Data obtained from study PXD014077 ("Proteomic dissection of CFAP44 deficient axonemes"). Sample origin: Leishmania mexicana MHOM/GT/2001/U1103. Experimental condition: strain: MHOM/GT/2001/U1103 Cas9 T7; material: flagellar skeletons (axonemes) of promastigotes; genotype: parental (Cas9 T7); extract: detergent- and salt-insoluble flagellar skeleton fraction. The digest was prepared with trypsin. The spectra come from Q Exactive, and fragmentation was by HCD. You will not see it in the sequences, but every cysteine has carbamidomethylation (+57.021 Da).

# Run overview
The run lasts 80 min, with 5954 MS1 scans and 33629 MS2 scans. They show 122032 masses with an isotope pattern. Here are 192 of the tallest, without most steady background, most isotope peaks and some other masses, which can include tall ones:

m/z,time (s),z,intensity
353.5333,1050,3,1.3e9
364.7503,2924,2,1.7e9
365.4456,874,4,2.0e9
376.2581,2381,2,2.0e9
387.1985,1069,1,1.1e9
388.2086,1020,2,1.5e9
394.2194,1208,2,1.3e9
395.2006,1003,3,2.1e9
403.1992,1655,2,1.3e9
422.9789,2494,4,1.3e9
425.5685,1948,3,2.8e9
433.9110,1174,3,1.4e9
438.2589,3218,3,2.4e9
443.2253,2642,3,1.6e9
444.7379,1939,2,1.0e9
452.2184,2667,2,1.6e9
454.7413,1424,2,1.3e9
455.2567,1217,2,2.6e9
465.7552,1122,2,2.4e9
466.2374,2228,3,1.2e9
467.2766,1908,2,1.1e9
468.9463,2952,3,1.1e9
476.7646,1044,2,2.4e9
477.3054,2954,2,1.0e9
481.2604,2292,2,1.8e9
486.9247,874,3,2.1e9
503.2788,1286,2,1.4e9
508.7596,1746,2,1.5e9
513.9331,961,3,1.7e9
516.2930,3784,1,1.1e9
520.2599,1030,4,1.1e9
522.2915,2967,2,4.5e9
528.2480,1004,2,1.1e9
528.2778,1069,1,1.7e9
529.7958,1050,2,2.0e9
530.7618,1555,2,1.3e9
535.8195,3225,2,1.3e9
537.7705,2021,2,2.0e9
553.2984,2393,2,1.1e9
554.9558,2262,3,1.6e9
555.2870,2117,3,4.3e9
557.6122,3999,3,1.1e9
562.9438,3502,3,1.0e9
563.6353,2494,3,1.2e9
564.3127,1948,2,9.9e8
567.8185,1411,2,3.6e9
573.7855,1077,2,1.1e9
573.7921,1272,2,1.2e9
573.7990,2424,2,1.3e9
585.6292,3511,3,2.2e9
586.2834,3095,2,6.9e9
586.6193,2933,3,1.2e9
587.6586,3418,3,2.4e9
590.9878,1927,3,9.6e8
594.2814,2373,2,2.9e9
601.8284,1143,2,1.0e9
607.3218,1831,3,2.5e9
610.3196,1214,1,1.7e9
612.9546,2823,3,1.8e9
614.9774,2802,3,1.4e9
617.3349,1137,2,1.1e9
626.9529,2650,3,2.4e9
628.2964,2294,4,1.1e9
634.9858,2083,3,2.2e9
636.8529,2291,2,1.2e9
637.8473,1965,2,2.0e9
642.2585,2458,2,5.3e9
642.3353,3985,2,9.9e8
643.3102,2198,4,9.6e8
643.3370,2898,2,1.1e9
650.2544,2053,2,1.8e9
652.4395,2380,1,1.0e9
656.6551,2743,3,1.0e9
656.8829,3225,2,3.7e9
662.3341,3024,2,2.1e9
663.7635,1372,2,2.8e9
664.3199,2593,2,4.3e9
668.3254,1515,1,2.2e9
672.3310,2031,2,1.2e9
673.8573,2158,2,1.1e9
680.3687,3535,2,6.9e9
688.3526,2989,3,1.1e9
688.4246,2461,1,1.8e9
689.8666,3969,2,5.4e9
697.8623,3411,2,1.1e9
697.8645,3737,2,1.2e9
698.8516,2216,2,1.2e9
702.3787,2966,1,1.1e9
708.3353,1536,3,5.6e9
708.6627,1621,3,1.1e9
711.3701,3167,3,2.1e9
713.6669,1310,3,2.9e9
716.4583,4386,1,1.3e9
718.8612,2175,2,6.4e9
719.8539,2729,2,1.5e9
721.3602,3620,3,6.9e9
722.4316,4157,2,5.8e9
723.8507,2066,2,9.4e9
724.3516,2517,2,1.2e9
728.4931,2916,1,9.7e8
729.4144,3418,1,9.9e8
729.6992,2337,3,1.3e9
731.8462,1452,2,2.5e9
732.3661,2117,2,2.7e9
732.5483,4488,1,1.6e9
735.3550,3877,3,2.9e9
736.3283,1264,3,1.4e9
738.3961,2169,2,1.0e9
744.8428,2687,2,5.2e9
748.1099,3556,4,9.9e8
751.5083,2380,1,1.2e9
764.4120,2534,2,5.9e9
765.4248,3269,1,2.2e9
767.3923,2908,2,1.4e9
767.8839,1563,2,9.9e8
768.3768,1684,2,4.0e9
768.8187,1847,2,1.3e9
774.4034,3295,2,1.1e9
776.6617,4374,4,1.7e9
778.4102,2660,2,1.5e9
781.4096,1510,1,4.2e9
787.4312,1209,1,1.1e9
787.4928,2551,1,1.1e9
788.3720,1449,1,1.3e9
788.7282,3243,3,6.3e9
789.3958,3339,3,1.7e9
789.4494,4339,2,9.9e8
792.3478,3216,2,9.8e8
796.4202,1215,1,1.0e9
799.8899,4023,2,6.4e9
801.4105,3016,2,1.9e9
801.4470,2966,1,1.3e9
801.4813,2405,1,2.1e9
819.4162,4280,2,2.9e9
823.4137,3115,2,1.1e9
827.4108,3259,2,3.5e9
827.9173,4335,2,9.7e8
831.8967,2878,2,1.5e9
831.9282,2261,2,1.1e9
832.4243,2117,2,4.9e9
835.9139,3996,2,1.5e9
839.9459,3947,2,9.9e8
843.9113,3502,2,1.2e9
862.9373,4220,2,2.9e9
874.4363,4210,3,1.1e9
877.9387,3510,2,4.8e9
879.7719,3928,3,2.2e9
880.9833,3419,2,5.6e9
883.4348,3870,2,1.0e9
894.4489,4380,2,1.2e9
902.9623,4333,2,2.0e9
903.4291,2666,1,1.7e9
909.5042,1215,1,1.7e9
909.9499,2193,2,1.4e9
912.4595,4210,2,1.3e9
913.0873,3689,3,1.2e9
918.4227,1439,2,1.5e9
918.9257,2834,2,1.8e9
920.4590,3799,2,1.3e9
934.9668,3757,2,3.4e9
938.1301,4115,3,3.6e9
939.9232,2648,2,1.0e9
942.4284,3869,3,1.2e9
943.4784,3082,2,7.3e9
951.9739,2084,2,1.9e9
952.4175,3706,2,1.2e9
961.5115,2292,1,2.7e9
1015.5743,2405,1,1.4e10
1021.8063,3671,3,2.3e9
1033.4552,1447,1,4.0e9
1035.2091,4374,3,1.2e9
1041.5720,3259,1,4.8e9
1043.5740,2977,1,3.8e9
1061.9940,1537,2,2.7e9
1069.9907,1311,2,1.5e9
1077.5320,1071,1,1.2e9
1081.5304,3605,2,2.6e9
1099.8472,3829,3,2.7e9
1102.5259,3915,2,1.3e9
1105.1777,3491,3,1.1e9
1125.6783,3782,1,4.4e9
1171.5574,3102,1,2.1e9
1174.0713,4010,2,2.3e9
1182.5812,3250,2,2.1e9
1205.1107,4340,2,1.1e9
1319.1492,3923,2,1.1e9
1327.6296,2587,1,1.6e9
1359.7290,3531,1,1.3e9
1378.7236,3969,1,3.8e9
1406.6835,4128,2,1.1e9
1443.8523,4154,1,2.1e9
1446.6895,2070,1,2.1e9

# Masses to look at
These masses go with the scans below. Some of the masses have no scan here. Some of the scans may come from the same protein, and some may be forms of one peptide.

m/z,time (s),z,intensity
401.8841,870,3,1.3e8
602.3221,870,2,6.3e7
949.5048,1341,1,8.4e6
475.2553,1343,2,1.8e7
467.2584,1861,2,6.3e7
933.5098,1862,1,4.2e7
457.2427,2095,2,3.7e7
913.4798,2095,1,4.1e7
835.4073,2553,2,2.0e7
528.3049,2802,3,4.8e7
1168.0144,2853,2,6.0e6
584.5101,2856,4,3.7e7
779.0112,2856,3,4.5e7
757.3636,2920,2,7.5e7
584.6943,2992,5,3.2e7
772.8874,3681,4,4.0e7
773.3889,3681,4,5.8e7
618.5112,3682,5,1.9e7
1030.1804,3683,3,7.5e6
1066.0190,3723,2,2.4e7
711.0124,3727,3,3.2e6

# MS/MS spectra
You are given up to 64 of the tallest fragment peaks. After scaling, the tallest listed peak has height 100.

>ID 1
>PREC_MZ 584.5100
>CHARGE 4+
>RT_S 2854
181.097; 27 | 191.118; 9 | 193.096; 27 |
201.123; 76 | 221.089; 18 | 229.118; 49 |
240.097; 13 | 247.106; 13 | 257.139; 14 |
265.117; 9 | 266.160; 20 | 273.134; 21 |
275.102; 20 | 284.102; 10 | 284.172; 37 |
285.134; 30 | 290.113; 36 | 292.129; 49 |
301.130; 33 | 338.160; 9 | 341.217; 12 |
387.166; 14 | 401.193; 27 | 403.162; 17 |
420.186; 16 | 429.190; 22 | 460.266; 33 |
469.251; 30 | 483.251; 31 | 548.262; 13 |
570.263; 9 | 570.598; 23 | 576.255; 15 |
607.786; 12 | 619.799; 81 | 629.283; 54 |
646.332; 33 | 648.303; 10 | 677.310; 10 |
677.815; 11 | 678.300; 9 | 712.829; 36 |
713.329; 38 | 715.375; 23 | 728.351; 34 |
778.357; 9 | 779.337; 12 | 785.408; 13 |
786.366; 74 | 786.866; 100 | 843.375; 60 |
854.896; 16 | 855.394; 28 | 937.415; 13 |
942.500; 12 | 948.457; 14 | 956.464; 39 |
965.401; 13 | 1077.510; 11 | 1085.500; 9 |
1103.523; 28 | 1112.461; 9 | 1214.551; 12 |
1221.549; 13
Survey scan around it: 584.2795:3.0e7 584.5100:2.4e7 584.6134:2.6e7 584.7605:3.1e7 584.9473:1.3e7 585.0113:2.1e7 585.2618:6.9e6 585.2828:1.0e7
Call: DGYGAYHFADGSEYRGEWVR (90%)
From: MORN repeat-containing protein (LMXM_03_0970, E9AJY1)
Peaks accounted for:
| m/z | ion |
|---|---|
| 460.266 | y3 |
| 646.332 | y5 |
| 483.251 | y7++ |
| 619.799 | y10++ |
| 677.310 | y11++ |
| 712.829 | y12++ |
| 786.366 | y13++ |
| 854.896 | y14++ |
| 570.263 | y14+++ |
| 648.303 | y16+++ |
| 785.408 | y6-NH3 |
| 1077.510 | y8-NH3 |
| 292.129 | internal YGA |
| 429.190 | internal GAYH |
| 677.815 | y11++ isotope |
| 713.329 | y12++ isotope |
| 786.866 | y13++ isotope |
| 855.394 | y14++ isotope |
Probably co-isolated: VEYQQFLDVCGQHK (3+, m/z 584.28): b2 229.118, y2 284.172, y4 469.251, y5 629.283, y6 728.351, y7 843.375, y8 956.464, y9 1103.523

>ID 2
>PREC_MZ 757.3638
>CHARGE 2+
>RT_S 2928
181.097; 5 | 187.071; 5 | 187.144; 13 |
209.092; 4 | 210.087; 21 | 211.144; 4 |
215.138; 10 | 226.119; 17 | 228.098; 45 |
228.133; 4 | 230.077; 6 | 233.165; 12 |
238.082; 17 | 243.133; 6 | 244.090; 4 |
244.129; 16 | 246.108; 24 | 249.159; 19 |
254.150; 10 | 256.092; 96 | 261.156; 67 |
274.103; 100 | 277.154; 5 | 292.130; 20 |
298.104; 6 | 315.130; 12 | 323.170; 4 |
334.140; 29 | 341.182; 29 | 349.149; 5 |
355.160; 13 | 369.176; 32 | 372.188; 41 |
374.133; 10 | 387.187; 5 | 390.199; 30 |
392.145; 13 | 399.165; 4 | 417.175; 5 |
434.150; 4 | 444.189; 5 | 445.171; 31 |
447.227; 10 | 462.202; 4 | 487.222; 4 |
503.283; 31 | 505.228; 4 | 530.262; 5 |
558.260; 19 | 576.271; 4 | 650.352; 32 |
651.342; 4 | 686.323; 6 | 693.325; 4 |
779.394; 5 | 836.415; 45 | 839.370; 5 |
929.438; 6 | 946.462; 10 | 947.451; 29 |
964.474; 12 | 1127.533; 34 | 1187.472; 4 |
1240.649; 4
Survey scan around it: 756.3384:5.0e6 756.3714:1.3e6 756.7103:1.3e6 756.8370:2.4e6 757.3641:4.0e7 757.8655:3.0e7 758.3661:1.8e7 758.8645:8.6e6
Call: DGTLYQGEFLENK (99%)
From: MORN repeat-containing protein (LMXM_03_0970, E9AJY1)
Peaks accounted for:
| m/z | ion |
|---|---|
| 261.156 | y2 |
| 390.199 | y3 |
| 503.283 | y4 |
| 650.352 | y5 |
| 779.394 | y6 |
| 836.415 | y7 |
| 964.474 | y8 |
| 1127.533 | y9 |
| 274.103 | b3 |
| 387.187 | b4 |
| 244.129 | y2-NH3 |
| 372.188 | y3-H2O |
| 946.462 | y8-H2O |
| 947.451 | y8-NH3 |
| 256.092 | b3-H2O |
| 369.176 | b4-H2O |
| 246.108 | a3 |
| 187.071 | internal GE |
| 187.144 | internal TL-CO |
| 215.138 | internal TL |
| 243.133 | internal LE |
| 249.159 | internal LY-CO |
| 277.154 | internal LY |
| 292.130 | internal YQ |
| 315.130 | internal QGE |
| 334.140 | internal GEF |
| 349.149 | internal YQG |
| 447.227 | internal GEFL |
| 462.202 | internal QGEF |

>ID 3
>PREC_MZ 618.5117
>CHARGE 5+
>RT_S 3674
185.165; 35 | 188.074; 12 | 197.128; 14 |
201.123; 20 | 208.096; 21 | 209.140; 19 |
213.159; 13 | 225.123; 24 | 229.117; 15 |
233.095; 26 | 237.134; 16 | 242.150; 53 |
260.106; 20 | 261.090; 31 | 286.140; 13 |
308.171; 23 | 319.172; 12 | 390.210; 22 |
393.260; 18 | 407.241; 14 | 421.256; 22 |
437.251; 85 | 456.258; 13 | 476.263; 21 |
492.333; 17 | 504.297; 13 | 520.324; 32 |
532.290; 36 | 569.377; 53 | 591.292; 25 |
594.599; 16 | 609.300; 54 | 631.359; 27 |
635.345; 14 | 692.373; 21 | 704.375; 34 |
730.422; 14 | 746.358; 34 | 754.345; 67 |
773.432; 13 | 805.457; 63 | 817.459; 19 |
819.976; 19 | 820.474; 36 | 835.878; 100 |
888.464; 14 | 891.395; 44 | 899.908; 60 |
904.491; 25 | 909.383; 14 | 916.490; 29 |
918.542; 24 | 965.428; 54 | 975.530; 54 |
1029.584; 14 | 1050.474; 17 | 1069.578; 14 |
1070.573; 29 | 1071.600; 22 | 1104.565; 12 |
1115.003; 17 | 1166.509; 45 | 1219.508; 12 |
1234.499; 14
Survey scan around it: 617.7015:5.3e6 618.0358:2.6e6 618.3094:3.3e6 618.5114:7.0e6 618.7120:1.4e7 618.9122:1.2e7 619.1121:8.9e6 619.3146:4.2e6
Call: LQLGLHVVEGIMQYGQRPCYHGDYVR (90%)
From: MORN repeat-containing protein (LMXM_03_0970, E9AJY1)
Peaks accounted for:
| m/z | ion |
|---|---|
| 437.251 | y3 |
| 609.300 | y5 |
| 746.358 | y6 |
| 1166.509 | y9 |
| 754.345 | y12++ |
| 835.878 | y13++ |
| 899.908 | y14++ |
| 965.428 | y15++ |
| 1050.474 | y17++ |
| 1115.003 | y18++ |
| 242.150 | b2 |
| 591.292 | y5-H2O |
| 225.123 | b2-NH3 |
| 286.140 | internal VEG |
| 308.171 | internal GLH |
| 407.241 | internal GLHV |
| 421.256 | internal LGLH |

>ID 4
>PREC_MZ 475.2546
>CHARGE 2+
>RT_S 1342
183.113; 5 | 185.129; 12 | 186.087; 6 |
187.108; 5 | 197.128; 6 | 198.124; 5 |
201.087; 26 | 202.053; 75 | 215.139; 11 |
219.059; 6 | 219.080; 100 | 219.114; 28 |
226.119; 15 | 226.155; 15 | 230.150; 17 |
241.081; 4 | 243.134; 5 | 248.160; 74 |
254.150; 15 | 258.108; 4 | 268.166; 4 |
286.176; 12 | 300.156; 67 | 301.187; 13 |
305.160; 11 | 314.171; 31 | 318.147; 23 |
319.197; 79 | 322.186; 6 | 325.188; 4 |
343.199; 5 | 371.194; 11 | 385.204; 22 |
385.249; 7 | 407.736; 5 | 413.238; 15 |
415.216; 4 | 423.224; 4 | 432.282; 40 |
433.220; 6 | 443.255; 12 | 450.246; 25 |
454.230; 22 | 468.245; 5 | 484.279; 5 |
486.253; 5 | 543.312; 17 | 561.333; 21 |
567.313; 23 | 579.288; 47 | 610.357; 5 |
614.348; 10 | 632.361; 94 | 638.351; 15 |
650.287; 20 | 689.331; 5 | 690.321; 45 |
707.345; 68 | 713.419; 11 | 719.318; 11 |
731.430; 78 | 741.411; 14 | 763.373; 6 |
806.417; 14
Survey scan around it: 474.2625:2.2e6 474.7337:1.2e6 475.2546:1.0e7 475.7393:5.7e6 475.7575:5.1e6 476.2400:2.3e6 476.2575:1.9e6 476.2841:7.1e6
Call: AM(ox)VAEIATK (99%)
From: MORN repeat-containing protein (LMXM_03_0970, E9AJY1)
Peaks accounted for:
| m/z | ion |
|---|---|
| 248.160 | y2 |
| 319.197 | y3 |
| 432.282 | y4 |
| 632.361 | y6 |
| 731.430 | y7 |
| 219.080 | b2 |
| 318.147 | b3 |
| 230.150 | y2-H2O |
| 301.187 | y3-H2O |
| 543.312 | y5-H2O |
| 614.348 | y6-H2O |
| 713.419 | y7-H2O |
| 254.150 | b3-CH4SO |
| 325.188 | b4-CH4SO |
| 454.230 | b5-CH4SO |
| 567.313 | b6-CH4SO |
| 638.351 | b7-CH4SO |
| 443.255 | p-CH4SO++ |
| 185.129 | internal IA |
| 201.087 | internal AE |
| 215.139 | internal EI-CO |
| 243.134 | internal EI |
| 268.166 | internal IAT-H2O |
| 286.176 | internal IAT |
| 300.156 | internal VAE |
| 314.171 | internal AEI |
| 413.238 | internal VAEI |
| 415.216 | internal EIAT |
Probably co-isolated: GSVQEQFR (2+, m/z 475.74): y2 322.186, y3 450.246, y4 579.288, y5 707.345, y6 806.417

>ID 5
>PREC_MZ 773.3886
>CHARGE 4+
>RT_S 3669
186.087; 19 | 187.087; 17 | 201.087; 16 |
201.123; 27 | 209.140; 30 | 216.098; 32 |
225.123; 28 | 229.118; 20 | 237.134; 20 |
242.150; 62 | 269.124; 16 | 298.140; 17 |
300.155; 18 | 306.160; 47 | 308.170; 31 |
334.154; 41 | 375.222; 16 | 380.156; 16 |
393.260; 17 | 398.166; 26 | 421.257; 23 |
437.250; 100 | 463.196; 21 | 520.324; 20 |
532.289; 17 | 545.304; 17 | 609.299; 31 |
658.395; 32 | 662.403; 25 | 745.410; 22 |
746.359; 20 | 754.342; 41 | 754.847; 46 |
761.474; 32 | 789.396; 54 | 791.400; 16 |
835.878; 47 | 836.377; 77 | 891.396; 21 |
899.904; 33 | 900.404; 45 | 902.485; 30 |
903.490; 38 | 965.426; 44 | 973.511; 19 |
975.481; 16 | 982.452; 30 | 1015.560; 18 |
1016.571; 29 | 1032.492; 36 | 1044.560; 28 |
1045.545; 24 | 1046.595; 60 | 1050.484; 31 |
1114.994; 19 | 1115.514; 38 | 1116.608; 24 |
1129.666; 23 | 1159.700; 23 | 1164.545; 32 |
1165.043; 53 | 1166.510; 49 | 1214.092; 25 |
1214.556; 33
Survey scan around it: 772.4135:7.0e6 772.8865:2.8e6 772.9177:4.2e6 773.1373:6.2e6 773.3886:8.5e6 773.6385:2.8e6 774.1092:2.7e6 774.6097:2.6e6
Call: LQLGLHVVEGIMQYGQRPCYHGDYVR with an M+2 precursor (99%)
From: MORN repeat-containing protein (LMXM_03_0970, E9AJY1)
Peaks accounted for:
| m/z | ion |
|---|---|
| 437.250 | y3 |
| 609.299 | y5 |
| 746.359 | y6 |
| 1166.510 | y9 |
| 754.342 | y12++ |
| 835.878 | y13++ |
| 899.904 | y14++ |
| 965.426 | y15++ |
| 1050.484 | y17++ |
| 1114.994 | y18++ |
| 1164.545 | y19++ |
| 1214.092 | y20++ |
| 242.150 | b2 |
| 662.403 | b6 |
| 761.474 | b7 |
| 1046.595 | b10 |
| 1159.700 | b11 |
| 891.396 | y7-H2O |
| 225.123 | b2-NH3 |
| 300.155 | internal EGI |
| 308.170 | internal GLH |
| 421.257 | internal LGLH |
| 754.847 | y12++ isotope |
| 836.377 | y13++ isotope |
| 900.404 | y14++ isotope |
| 1165.043 | y19++ isotope |

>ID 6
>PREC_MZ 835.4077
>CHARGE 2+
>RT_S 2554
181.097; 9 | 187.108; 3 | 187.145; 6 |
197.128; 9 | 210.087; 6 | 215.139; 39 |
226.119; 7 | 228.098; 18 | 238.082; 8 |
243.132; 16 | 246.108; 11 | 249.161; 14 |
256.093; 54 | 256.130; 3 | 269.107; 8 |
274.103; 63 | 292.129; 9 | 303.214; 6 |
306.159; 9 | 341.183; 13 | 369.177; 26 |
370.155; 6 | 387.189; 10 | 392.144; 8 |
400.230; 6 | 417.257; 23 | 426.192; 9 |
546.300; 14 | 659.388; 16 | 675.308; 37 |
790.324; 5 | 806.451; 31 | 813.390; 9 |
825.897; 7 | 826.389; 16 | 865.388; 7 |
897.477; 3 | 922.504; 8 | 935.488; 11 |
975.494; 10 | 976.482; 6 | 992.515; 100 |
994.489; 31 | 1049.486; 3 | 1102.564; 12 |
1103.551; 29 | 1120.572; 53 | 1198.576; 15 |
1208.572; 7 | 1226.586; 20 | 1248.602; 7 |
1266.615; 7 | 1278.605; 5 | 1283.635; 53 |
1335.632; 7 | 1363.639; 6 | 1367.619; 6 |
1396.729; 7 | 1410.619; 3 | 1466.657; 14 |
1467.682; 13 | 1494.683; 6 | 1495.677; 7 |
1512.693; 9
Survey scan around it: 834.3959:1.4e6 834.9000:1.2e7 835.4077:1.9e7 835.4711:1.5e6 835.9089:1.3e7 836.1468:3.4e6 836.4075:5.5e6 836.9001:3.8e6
Compared with scan 2, this peptide measures about 156.09 Da heavier. Recurring here: scan 2's b3 and b4. Moved by the same mass: scan 2's y3 to 546.300 (y4 here), y5 to 806.451 (y6 here), y6 to 935.488 (y7 here), y7 to 992.515 (y8 here), y8 to 1120.572 (y9 here).
Call: DGTLYQGEFLENKR (90%)
From: MORN repeat-containing protein (LMXM_03_0970, E9AJY1)
Peaks accounted for:
| m/z | ion |
|---|---|
| 303.214 | y2 |
| 417.257 | y3 |
| 546.300 | y4 |
| 659.388 | y5 |
| 806.451 | y6 |
| 935.488 | y7 |
| 992.515 | y8 |
| 1120.572 | y9 |
| 1283.635 | y10 |
| 1396.729 | y11 |
| 274.103 | b3 |
| 387.189 | b4 |
| 1367.619 | b12 |
| 400.230 | y3-NH3 |
| 975.494 | y8-NH3 |
| 1102.564 | y9-H2O |
| 1103.551 | y9-NH3 |
| 1266.615 | y10-NH3 |
| 256.093 | b3-H2O |
| 369.177 | b4-H2O |
| 246.108 | a3 |
| 187.145 | internal TL-CO |
| 197.128 | internal TL-H2O |
| 215.139 | internal TL |
| 243.132 | internal LE |
| 292.129 | internal YQ |

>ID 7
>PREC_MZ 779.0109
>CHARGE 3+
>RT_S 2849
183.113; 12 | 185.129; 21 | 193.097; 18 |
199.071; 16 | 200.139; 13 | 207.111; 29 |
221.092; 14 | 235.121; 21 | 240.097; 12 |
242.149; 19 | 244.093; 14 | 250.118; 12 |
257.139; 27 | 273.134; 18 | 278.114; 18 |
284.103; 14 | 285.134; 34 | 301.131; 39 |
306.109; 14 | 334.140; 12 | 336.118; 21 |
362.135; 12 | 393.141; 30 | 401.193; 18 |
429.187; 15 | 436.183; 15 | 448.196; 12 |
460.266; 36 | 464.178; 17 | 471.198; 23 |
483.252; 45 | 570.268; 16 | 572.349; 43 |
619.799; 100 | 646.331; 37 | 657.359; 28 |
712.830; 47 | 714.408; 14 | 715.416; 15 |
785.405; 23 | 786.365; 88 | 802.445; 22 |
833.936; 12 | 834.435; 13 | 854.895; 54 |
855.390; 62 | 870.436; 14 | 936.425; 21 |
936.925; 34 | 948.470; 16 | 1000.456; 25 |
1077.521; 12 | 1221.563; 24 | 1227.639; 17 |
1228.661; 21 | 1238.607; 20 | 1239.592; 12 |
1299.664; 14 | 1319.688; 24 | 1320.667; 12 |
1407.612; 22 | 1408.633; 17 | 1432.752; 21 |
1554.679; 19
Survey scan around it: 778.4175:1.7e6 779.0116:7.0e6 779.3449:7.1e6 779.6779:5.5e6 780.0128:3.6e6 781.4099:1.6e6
The same neutral mass as scan 1, at another charge and at about the same time. Recurring here: scan 1's y3, y5, y7++, y10++, y12++, y13++ and y14++.
Call: DGYGAYHFADGSEYRGEWVR (99%)
From: MORN repeat-containing protein (LMXM_03_0970, E9AJY1)
Peaks accounted for:
| m/z | ion |
|---|---|
| 460.266 | y3 |
| 646.331 | y5 |
| 483.252 | y7++ |
| 619.799 | y10++ |
| 712.830 | y12++ |
| 786.365 | y13++ |
| 854.895 | y14++ |
| 936.425 | y15++ |
| 1000.456 | y17++ |
| 336.118 | b3 |
| 393.141 | b4 |
| 464.178 | b5 |
| 785.405 | y6-NH3 |
| 948.470 | y7-NH3 |
| 1077.521 | y8-NH3 |
| 1221.563 | y10-NH3 |
| 436.183 | a5 |
| 193.097 | internal GY-CO |
| 221.092 | internal GY |
| 244.093 | internal ADG |
| 257.139 | internal HF-CO |
| 273.134 | internal YH-CO |
| 278.114 | internal GYG |
| 285.134 | internal HF |
| 301.131 | internal YH |
| 334.140 | internal FAD |
| 429.187 | internal GAYH |
| 448.196 | internal YHF |
| 471.198 | internal HFAD |
| 855.390 | y14++ isotope |
| 936.925 | y15++ isotope |

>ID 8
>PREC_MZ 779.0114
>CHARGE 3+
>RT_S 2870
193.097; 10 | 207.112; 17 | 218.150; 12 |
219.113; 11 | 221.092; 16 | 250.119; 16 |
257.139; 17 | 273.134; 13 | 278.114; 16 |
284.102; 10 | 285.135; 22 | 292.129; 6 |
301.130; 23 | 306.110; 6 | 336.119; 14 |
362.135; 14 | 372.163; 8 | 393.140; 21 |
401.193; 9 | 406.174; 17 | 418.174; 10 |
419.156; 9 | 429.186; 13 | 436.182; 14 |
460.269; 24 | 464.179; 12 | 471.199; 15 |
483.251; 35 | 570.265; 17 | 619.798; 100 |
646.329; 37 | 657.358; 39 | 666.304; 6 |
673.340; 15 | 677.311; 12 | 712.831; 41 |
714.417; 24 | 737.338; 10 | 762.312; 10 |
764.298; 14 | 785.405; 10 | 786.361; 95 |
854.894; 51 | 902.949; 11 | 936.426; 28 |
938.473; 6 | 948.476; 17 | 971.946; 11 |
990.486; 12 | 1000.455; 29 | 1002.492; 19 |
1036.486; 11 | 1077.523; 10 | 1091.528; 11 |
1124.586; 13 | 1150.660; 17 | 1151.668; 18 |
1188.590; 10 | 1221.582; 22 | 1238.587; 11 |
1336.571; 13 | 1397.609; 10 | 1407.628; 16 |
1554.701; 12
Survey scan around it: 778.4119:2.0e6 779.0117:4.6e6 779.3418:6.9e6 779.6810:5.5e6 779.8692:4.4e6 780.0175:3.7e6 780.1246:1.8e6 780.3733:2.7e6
The same neutral mass as scan 1, in a different charge state and at about the same time. The peaks in common include scan 1's y3, y5, y7++, y10++, y11++, y12++, y13++ and y14++.
Call: DGYGAYHFADGSEYRGEWVR (99%)
From: MORN repeat-containing protein (LMXM_03_0970, E9AJY1)
Peaks accounted for:
| m/z | ion |
|---|---|
| 460.269 | y3 |
| 646.329 | y5 |
| 483.251 | y7++ |
| 1238.587 | y10 |
| 619.798 | y10++ |
| 677.311 | y11++ |
| 712.831 | y12++ |
| 786.361 | y13++ |
| 854.894 | y14++ |
| 936.426 | y15++ |
| 971.946 | y16++ |
| 1000.455 | y17++ |
| 336.119 | b3 |
| 393.140 | b4 |
| 464.179 | b5 |
| 764.298 | b7 |
| 785.405 | y6-NH3 |
| 948.476 | y7-NH3 |
| 1407.628 | y12-NH3 |
| 1554.701 | y13-NH3 |
| 436.182 | a5 |
| 193.097 | internal GY-CO |
| 219.113 | internal FA |
| 221.092 | internal GY |
| 257.139 | internal HF-CO |
| 273.134 | internal YH-CO |
| 278.114 | internal GYG |
| 285.135 | internal HF |
| 292.129 | internal YGA |
| 301.130 | internal YH |
| 429.186 | internal GAYH |
| 471.199 | internal HFAD |

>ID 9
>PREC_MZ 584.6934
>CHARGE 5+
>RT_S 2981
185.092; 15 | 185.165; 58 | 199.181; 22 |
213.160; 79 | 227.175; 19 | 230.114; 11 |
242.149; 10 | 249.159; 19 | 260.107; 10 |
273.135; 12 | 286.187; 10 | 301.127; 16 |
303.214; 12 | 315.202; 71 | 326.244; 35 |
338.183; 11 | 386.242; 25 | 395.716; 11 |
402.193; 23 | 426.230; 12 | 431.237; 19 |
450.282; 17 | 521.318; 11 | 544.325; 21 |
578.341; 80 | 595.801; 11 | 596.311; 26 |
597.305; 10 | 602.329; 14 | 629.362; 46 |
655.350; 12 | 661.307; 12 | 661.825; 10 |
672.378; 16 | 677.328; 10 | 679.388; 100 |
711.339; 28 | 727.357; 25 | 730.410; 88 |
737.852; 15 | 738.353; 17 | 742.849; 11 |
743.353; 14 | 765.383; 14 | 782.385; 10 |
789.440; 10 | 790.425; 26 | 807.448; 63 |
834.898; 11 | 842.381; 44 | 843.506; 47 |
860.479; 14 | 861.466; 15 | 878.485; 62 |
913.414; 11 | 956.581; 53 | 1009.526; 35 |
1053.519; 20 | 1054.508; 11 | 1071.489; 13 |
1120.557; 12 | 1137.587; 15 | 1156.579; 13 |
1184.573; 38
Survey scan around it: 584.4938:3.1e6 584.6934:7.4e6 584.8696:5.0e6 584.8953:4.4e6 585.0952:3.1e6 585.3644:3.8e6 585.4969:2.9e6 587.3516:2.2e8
Call: MNRPLDDAASLHYPSIQMAQTGAFKR with an M+1 precursor (99%)
From: MORN repeat-containing protein (LMXM_03_0970, E9AJY1)
Peaks accounted for:
| m/z | ion |
|---|---|
| 303.214 | y2 |
| 450.282 | y3 |
| 521.318 | y4 |
| 578.341 | y5 |
| 679.388 | y6 |
| 807.448 | y7 |
| 878.485 | y8 |
| 1009.526 | y9 |
| 1137.587 | y10 |
| 402.193 | b3 |
| 727.357 | b6 |
| 842.381 | b7 |
| 913.414 | b8 |
| 1071.489 | b10 |
| 1184.573 | b11 |
| 742.849 | b13++ |
| 834.898 | b15++ |
| 286.187 | y2-NH3 |
| 789.440 | y7-H2O |
| 790.425 | y7-NH3 |
| 395.716 | y7-NH3++ |
| 860.479 | y8-H2O |
| 861.466 | y8-NH3 |
| 431.237 | y8-NH3++ |
| 1120.557 | y10-NH3 |
| 1156.579 | a11 |
| 185.092 | internal PS |
| 230.114 | internal QT |
| 242.149 | internal IQ |
| 260.107 | internal QM |
| 273.135 | internal HY-CO |
| 301.127 | internal HY |
| 338.183 | internal SLH |
| 743.353 | b13++ isotope |

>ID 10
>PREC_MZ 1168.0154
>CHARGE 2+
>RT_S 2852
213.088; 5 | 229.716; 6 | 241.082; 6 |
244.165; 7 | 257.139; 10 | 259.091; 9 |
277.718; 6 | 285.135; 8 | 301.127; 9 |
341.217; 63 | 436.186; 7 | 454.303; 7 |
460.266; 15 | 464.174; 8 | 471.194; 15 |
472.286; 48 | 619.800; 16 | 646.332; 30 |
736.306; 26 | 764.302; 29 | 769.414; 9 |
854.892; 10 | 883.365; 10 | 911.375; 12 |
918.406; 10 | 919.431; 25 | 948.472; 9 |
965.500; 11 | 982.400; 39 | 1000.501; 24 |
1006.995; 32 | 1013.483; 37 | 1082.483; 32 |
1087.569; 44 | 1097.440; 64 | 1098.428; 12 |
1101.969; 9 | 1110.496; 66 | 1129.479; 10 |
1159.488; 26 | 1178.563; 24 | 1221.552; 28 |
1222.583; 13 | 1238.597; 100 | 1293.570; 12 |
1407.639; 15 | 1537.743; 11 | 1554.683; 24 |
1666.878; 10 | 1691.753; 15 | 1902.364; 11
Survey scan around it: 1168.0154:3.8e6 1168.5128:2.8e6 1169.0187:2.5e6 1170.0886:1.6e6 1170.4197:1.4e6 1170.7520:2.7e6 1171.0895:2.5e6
Same neutral mass as scan 8, in a different charge state and at about the same time. The peaks in common include that scan's b5, b7, y3, y5, y10, y10++ and y14++.
Call: DGYGAYHFADGSEYRGEWVR (99%)
From: MORN repeat-containing protein (LMXM_03_0970, E9AJY1)
Peaks accounted for:
| m/z | ion |
|---|---|
| 460.266 | y3 |
| 646.332 | y5 |
| 965.500 | y7 |
| 1238.597 | y10 |
| 619.800 | y10++ |
| 854.892 | y14++ |
| 1110.496 | y19++ |
| 464.174 | b5 |
| 764.302 | b7 |
| 911.375 | b8 |
| 982.400 | b9 |
| 1097.440 | b10 |
| 948.472 | y7-NH3 |
| 1221.552 | y10-NH3 |
| 1407.639 | y12-NH3 |
| 1554.683 | y13-NH3 |
| 1691.753 | y14-NH3 |
| 1101.969 | y19-NH3++ |
| 436.186 | a5 |
| 736.306 | a7 |
| 1159.488 | p-NH3++ |
| 257.139 | internal HF-CO |
| 285.135 | internal HF |

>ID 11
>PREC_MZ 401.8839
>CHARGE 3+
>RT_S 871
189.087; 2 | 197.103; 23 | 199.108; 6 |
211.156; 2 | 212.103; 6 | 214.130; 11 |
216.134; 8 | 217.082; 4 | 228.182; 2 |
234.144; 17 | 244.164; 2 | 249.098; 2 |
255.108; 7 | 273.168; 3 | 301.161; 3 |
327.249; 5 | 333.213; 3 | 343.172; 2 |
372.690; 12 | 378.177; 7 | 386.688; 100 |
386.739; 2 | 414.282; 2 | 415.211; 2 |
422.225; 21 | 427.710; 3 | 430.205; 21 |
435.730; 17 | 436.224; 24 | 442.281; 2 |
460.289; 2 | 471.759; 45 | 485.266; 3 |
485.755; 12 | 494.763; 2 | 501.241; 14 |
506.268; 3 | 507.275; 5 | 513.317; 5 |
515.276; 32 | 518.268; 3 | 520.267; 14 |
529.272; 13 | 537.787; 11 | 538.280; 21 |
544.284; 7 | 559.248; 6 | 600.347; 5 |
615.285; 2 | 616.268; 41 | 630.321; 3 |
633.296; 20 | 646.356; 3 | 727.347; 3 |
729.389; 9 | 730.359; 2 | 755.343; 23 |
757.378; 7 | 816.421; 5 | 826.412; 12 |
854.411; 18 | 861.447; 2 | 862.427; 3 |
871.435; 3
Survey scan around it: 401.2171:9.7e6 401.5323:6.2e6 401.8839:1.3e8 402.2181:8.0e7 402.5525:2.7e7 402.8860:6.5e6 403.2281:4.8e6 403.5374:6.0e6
Call: GRSEADRVVSK (90%)
From: MORN repeat-containing protein (LMXM_03_0970, E9AJY1)
Peaks accounted for:
| m/z | ion |
|---|---|
| 234.144 | y2 |
| 333.213 | y3 |
| 214.130 | b2 |
| 301.161 | b3 |
| 430.205 | b4 |
| 501.241 | b5 |
| 616.268 | b6 |
| 386.688 | b7++ |
| 871.435 | b8 |
| 436.224 | b8++ |
| 485.755 | b9++ |
| 529.272 | b10++ |
| 216.134 | y2-H2O |
| 197.103 | b2-NH3 |
| 755.343 | b7-NH3 |
| 378.177 | b7-NH3++ |
| 854.411 | b8-NH3 |
| 427.710 | b8-NH3++ |
| 520.267 | b10-H2O++ |
| 273.168 | a3 |
| 189.087 | internal SE-CO |
| 217.082 | internal SE |
| 343.172 | internal ADR |

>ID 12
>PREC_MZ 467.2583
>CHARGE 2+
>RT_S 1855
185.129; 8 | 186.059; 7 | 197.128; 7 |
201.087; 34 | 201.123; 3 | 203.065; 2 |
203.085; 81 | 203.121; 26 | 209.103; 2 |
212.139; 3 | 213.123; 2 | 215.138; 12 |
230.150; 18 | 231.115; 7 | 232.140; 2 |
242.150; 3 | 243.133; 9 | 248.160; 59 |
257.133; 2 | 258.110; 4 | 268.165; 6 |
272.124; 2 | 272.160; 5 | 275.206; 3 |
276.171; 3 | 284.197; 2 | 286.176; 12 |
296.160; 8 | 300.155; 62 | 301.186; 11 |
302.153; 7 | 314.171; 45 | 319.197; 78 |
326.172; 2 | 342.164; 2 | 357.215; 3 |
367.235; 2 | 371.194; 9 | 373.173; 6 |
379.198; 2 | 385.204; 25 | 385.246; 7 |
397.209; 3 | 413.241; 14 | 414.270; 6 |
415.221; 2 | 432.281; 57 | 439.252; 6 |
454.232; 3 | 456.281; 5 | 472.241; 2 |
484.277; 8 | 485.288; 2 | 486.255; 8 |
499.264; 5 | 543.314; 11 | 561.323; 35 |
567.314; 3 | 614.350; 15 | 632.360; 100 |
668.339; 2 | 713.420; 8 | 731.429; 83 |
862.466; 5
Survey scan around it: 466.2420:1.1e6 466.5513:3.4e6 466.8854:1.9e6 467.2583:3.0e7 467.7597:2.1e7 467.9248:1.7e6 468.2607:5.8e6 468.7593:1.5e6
Compared with scan 4, this peptide measures about 15.99 Da lighter. The peaks in common include scan 4's y2, y3, y4, y6 and y7. Moved by the same mass: scan 4's b2 to 203.085, b3 to 302.153.
Call: AMVAEIATK (99%)
From: MORN repeat-containing protein (LMXM_03_0970, E9AJY1)
Peaks accounted for:
| m/z | ion |
|---|---|
| 248.160 | y2 |
| 319.197 | y3 |
| 432.281 | y4 |
| 561.323 | y5 |
| 632.360 | y6 |
| 731.429 | y7 |
| 862.466 | y8 |
| 203.085 | b2 |
| 302.153 | b3 |
| 230.150 | y2-H2O |
| 301.186 | y3-H2O |
| 414.270 | y4-H2O |
| 543.314 | y5-H2O |
| 272.160 | y5-H2O++ |
| 614.350 | y6-H2O |
| 713.420 | y7-H2O |
| 357.215 | y7-H2O++ |
| 668.339 | b7-H2O |
| 185.129 | internal IA |
| 201.087 | internal AE |
| 203.121 | internal MV-CO |
| 215.138 | internal EI-CO |
| 231.115 | internal MV |
| 243.133 | internal EI |
| 268.165 | internal IAT-H2O |
| 286.176 | internal IAT |
| 296.160 | internal AEI-H2O |
| 300.155 | internal VAE |
| 314.171 | internal AEI |
| 413.241 | internal VAEI |
| 415.221 | internal EIAT |

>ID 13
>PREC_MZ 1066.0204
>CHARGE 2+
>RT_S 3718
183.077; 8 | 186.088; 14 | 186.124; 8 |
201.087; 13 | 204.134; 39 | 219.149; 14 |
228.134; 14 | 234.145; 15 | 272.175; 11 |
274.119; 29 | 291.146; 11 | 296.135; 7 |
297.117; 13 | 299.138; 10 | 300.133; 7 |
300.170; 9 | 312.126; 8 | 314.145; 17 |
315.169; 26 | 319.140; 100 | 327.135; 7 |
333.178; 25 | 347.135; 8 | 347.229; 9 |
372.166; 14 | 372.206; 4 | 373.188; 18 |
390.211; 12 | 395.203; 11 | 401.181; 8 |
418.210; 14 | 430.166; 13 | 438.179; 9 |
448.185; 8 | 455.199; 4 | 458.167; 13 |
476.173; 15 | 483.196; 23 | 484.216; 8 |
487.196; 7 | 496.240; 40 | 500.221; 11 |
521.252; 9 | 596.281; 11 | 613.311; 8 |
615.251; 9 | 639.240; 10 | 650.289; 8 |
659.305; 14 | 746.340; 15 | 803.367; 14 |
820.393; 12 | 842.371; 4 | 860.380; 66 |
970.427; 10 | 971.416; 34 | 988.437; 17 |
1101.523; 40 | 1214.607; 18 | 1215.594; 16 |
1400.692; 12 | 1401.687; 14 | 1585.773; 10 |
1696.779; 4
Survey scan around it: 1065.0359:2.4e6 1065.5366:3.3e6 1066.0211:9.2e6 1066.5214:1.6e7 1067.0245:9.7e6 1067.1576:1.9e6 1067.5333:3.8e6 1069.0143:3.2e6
Call: GNFVQGQWILQGGSYYEGK (99%)
From: MORN repeat-containing protein (LMXM_03_0970, E9AJY1)
Peaks accounted for:
| m/z | ion |
|---|---|
| 204.134 | y2 |
| 333.178 | y3 |
| 496.240 | y4 |
| 659.305 | y5 |
| 746.340 | y6 |
| 803.367 | y7 |
| 860.380 | y8 |
| 988.437 | y9 |
| 1101.523 | y10 |
| 1214.607 | y11 |
| 1400.692 | y12 |
| 1585.773 | y14 |
| 319.140 | b3 |
| 418.210 | b4 |
| 186.124 | y2-H2O |
| 315.169 | y3-H2O |
| 842.371 | y8-H2O |
| 970.427 | y9-H2O |
| 971.416 | y9-NH3 |
| 1696.779 | y15-NH3 |
| 401.181 | b4-NH3 |
| 291.146 | a3 |
| 186.088 | internal QG |
| 228.134 | internal VQ |
| 272.175 | internal WI-CO |
| 299.138 | internal YY-CO |
| 300.170 | internal WI |
| 314.145 | internal QGQ |
| 327.135 | internal YY |
| 372.166 | internal GQW |
| 1401.687 | y12 isotope |

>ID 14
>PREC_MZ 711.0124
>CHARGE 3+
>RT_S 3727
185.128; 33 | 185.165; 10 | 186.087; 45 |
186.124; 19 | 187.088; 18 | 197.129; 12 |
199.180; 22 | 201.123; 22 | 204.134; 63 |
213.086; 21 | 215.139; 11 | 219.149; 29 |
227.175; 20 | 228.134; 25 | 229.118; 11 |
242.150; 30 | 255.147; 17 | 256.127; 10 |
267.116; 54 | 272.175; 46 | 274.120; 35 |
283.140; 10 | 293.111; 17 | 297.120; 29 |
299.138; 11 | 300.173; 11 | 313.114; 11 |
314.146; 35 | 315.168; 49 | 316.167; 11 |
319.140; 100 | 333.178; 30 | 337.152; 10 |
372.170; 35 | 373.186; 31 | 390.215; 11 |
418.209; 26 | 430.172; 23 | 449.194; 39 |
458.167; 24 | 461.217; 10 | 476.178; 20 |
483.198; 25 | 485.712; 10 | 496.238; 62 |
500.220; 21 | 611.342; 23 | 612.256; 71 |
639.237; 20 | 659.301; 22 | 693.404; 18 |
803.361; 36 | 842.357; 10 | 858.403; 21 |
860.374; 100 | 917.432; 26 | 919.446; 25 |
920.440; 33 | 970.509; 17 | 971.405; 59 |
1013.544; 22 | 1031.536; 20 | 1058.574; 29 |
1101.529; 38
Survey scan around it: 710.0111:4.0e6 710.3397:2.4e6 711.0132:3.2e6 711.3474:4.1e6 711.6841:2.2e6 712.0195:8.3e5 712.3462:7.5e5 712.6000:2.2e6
Same neutral mass as scan 13, in a different charge state and at about the same time. The peaks in common include that scan's b4, y2, y3, y4, y5, y7, y8 and y10.
Call: GNFVQGQWILQGGSYYEGK (99%)
From: MORN repeat-containing protein (LMXM_03_0970, E9AJY1)
Peaks accounted for:
| m/z | ion |
|---|---|
| 204.134 | y2 |
| 333.178 | y3 |
| 496.238 | y4 |
| 659.301 | y5 |
| 803.361 | y7 |
| 860.374 | y8 |
| 1101.529 | y10 |
| 319.140 | b3 |
| 418.209 | b4 |
| 917.432 | b8 |
| 186.124 | y2-H2O |
| 315.168 | y3-H2O |
| 842.357 | y8-H2O |
| 971.405 | y9-NH3 |
| 485.712 | y9-H2O++ |
| 390.215 | a4 |
| 314.146 | internal QGQ |
| 372.170 | internal GQW |

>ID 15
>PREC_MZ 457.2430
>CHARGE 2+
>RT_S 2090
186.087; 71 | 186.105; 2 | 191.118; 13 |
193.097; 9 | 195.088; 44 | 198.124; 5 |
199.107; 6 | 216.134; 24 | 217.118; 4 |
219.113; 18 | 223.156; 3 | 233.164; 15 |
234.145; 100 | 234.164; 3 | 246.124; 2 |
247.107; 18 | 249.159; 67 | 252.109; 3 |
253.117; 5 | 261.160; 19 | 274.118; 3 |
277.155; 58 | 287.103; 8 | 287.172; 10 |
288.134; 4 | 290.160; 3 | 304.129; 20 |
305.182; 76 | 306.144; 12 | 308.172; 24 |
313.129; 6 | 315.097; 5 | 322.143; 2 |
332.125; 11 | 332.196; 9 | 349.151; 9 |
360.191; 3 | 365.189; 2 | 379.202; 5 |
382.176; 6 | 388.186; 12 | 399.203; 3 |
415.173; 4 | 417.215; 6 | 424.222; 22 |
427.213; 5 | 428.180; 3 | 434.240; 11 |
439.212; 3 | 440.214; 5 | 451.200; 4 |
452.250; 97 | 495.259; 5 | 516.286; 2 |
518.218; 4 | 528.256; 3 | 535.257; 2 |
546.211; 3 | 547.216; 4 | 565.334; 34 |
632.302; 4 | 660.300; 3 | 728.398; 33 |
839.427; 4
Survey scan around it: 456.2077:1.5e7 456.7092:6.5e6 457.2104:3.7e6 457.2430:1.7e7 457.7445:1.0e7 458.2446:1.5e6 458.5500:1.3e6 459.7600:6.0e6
Call: GQYIFASK (99%)
From: MORN repeat-containing protein (LMXM_03_0970, E9AJY1)
Peaks accounted for:
| m/z | ion |
|---|---|
| 234.145 | y2 |
| 305.182 | y3 |
| 452.250 | y4 |
| 565.334 | y5 |
| 728.398 | y6 |
| 186.087 | b2 |
| 349.151 | b3 |
| 216.134 | y2-H2O |
| 217.118 | y2-NH3 |
| 287.172 | y3-H2O |
| 434.240 | y4-H2O |
| 839.427 | y7-NH3 |
| 332.125 | b3-NH3 |
| 191.118 | internal FA-CO |
| 219.113 | internal FA |
| 233.164 | internal IF-CO |
| 249.159 | internal YI-CO |
| 261.160 | internal IF |
| 277.155 | internal YI |
| 288.134 | internal FAS-H2O |
| 306.144 | internal FAS |
| 332.196 | internal IFA |
| 424.222 | internal YIF |
| 495.259 | internal YIFA |

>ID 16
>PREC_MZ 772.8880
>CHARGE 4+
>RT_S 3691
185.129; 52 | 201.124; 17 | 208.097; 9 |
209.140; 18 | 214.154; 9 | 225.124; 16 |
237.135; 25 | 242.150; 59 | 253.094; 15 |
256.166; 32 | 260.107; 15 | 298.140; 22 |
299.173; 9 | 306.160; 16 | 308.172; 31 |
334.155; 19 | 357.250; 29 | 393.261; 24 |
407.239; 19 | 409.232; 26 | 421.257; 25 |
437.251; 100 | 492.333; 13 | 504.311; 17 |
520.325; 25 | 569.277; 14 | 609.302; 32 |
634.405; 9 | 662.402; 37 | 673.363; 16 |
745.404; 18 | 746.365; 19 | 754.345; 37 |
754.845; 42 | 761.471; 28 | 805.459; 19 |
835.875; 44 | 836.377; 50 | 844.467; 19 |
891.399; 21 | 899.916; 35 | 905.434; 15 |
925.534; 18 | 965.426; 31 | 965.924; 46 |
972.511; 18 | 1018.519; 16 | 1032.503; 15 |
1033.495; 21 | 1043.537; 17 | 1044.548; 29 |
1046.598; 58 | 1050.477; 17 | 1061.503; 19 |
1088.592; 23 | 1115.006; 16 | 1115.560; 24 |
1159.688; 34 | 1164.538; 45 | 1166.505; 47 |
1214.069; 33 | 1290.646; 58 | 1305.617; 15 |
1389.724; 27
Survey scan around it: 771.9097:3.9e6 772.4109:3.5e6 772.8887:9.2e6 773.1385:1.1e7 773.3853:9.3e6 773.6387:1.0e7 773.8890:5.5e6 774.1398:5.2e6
Same neutral mass as scan 3, in a different charge state and at about the same time. The peaks in common include scan 3's y6, y9, y12++, y13++, y14++, y15++, y17++ and y18++.
Call: LQLGLHVVEGIMQYGQRPCYHGDYVR (99%)
From: MORN repeat-containing protein (LMXM_03_0970, E9AJY1)
Peaks accounted for:
| m/z | ion |
|---|---|
| 437.251 | y3 |
| 609.302 | y5 |
| 746.365 | y6 |
| 1166.505 | y9 |
| 754.345 | y12++ |
| 835.875 | y13++ |
| 899.916 | y14++ |
| 965.426 | y15++ |
| 1050.477 | y17++ |
| 1115.006 | y18++ |
| 1164.538 | y19++ |
| 1214.069 | y20++ |
| 242.150 | b2 |
| 662.402 | b6 |
| 761.471 | b7 |
| 1046.598 | b10 |
| 1159.688 | b11 |
| 891.399 | y7-H2O |
| 225.124 | b2-NH3 |
| 214.154 | a2 |
| 634.405 | a6 |
| 209.140 | internal HV-CO |
| 237.135 | internal HV |
| 260.107 | internal MQ |
| 299.173 | internal QLG |
| 308.172 | internal GLH |
| 407.239 | internal GLHV |
| 421.257 | internal LGLH |
| 754.845 | y12++ isotope |
| 836.377 | y13++ isotope |
| 965.924 | y15++ isotope |
Probably co-isolated: LAAAQTATSLVSDYGVQHFPLK (3+, m/z 773.08): b2 185.129, b3 256.166, y3 357.250, y9 1088.592, y11 1290.646, y12 1389.724

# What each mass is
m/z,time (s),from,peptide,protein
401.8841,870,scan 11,GRSEADRVVSK,MORN repeat-containing protein (E9AJY1)
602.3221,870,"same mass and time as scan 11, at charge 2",GRSEADRVVSK,MORN repeat-containing protein (E9AJY1)
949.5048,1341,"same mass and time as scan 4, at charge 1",AM(ox)VAEIATK,MORN repeat-containing protein (E9AJY1)
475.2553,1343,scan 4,AM(ox)VAEIATK,MORN repeat-containing protein (E9AJY1)
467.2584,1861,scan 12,AMVAEIATK,MORN repeat-containing protein (E9AJY1)
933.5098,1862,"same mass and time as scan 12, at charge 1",AMVAEIATK,MORN repeat-containing protein (E9AJY1)
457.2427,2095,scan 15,GQYIFASK,MORN repeat-containing protein (E9AJY1)
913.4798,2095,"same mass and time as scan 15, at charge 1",GQYIFASK,MORN repeat-containing protein (E9AJY1)
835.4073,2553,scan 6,DGTLYQGEFLENKR,MORN repeat-containing protein (E9AJY1)
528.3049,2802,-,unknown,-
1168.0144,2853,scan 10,DGYGAYHFADGSEYRGEWVR,MORN repeat-containing protein (E9AJY1)
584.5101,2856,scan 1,DGYGAYHFADGSEYRGEWVR,MORN repeat-containing protein (E9AJY1)
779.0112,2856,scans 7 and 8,DGYGAYHFADGSEYRGEWVR,MORN repeat-containing protein (E9AJY1)
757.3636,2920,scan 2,DGTLYQGEFLENK,MORN repeat-containing protein (E9AJY1)
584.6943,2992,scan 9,MNRPLDDAASLHYPSIQMAQTGAFKR with an M+1 precursor,MORN repeat-containing protein (E9AJY1)
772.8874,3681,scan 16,LQLGLHVVEGIMQYGQRPCYHGDYVR,MORN repeat-containing protein (E9AJY1)
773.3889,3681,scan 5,LQLGLHVVEGIMQYGQRPCYHGDYVR with an M+2 precursor,MORN repeat-containing protein (E9AJY1)
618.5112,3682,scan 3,LQLGLHVVEGIMQYGQRPCYHGDYVR,MORN repeat-containing protein (E9AJY1)
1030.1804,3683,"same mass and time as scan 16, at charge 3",LQLGLHVVEGIMQYGQRPCYHGDYVR,MORN repeat-containing protein (E9AJY1)
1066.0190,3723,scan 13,GNFVQGQWILQGGSYYEGK,MORN repeat-containing protein (E9AJY1)
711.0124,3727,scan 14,GNFVQGQWILQGGSYYEGK,MORN repeat-containing protein (E9AJY1)

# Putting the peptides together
- Scans 1, 2, 3, 4, 5, 6, 7, 8, 9, 10, 11, 12, 13, 14, 15 and 16: 9 peptides of MORN repeat-containing protein (LMXM_03_0970, E9AJY1). These scans cover residues 118-136, 150-184, 197-210, 234-272 and 276-301 of its 325 residues.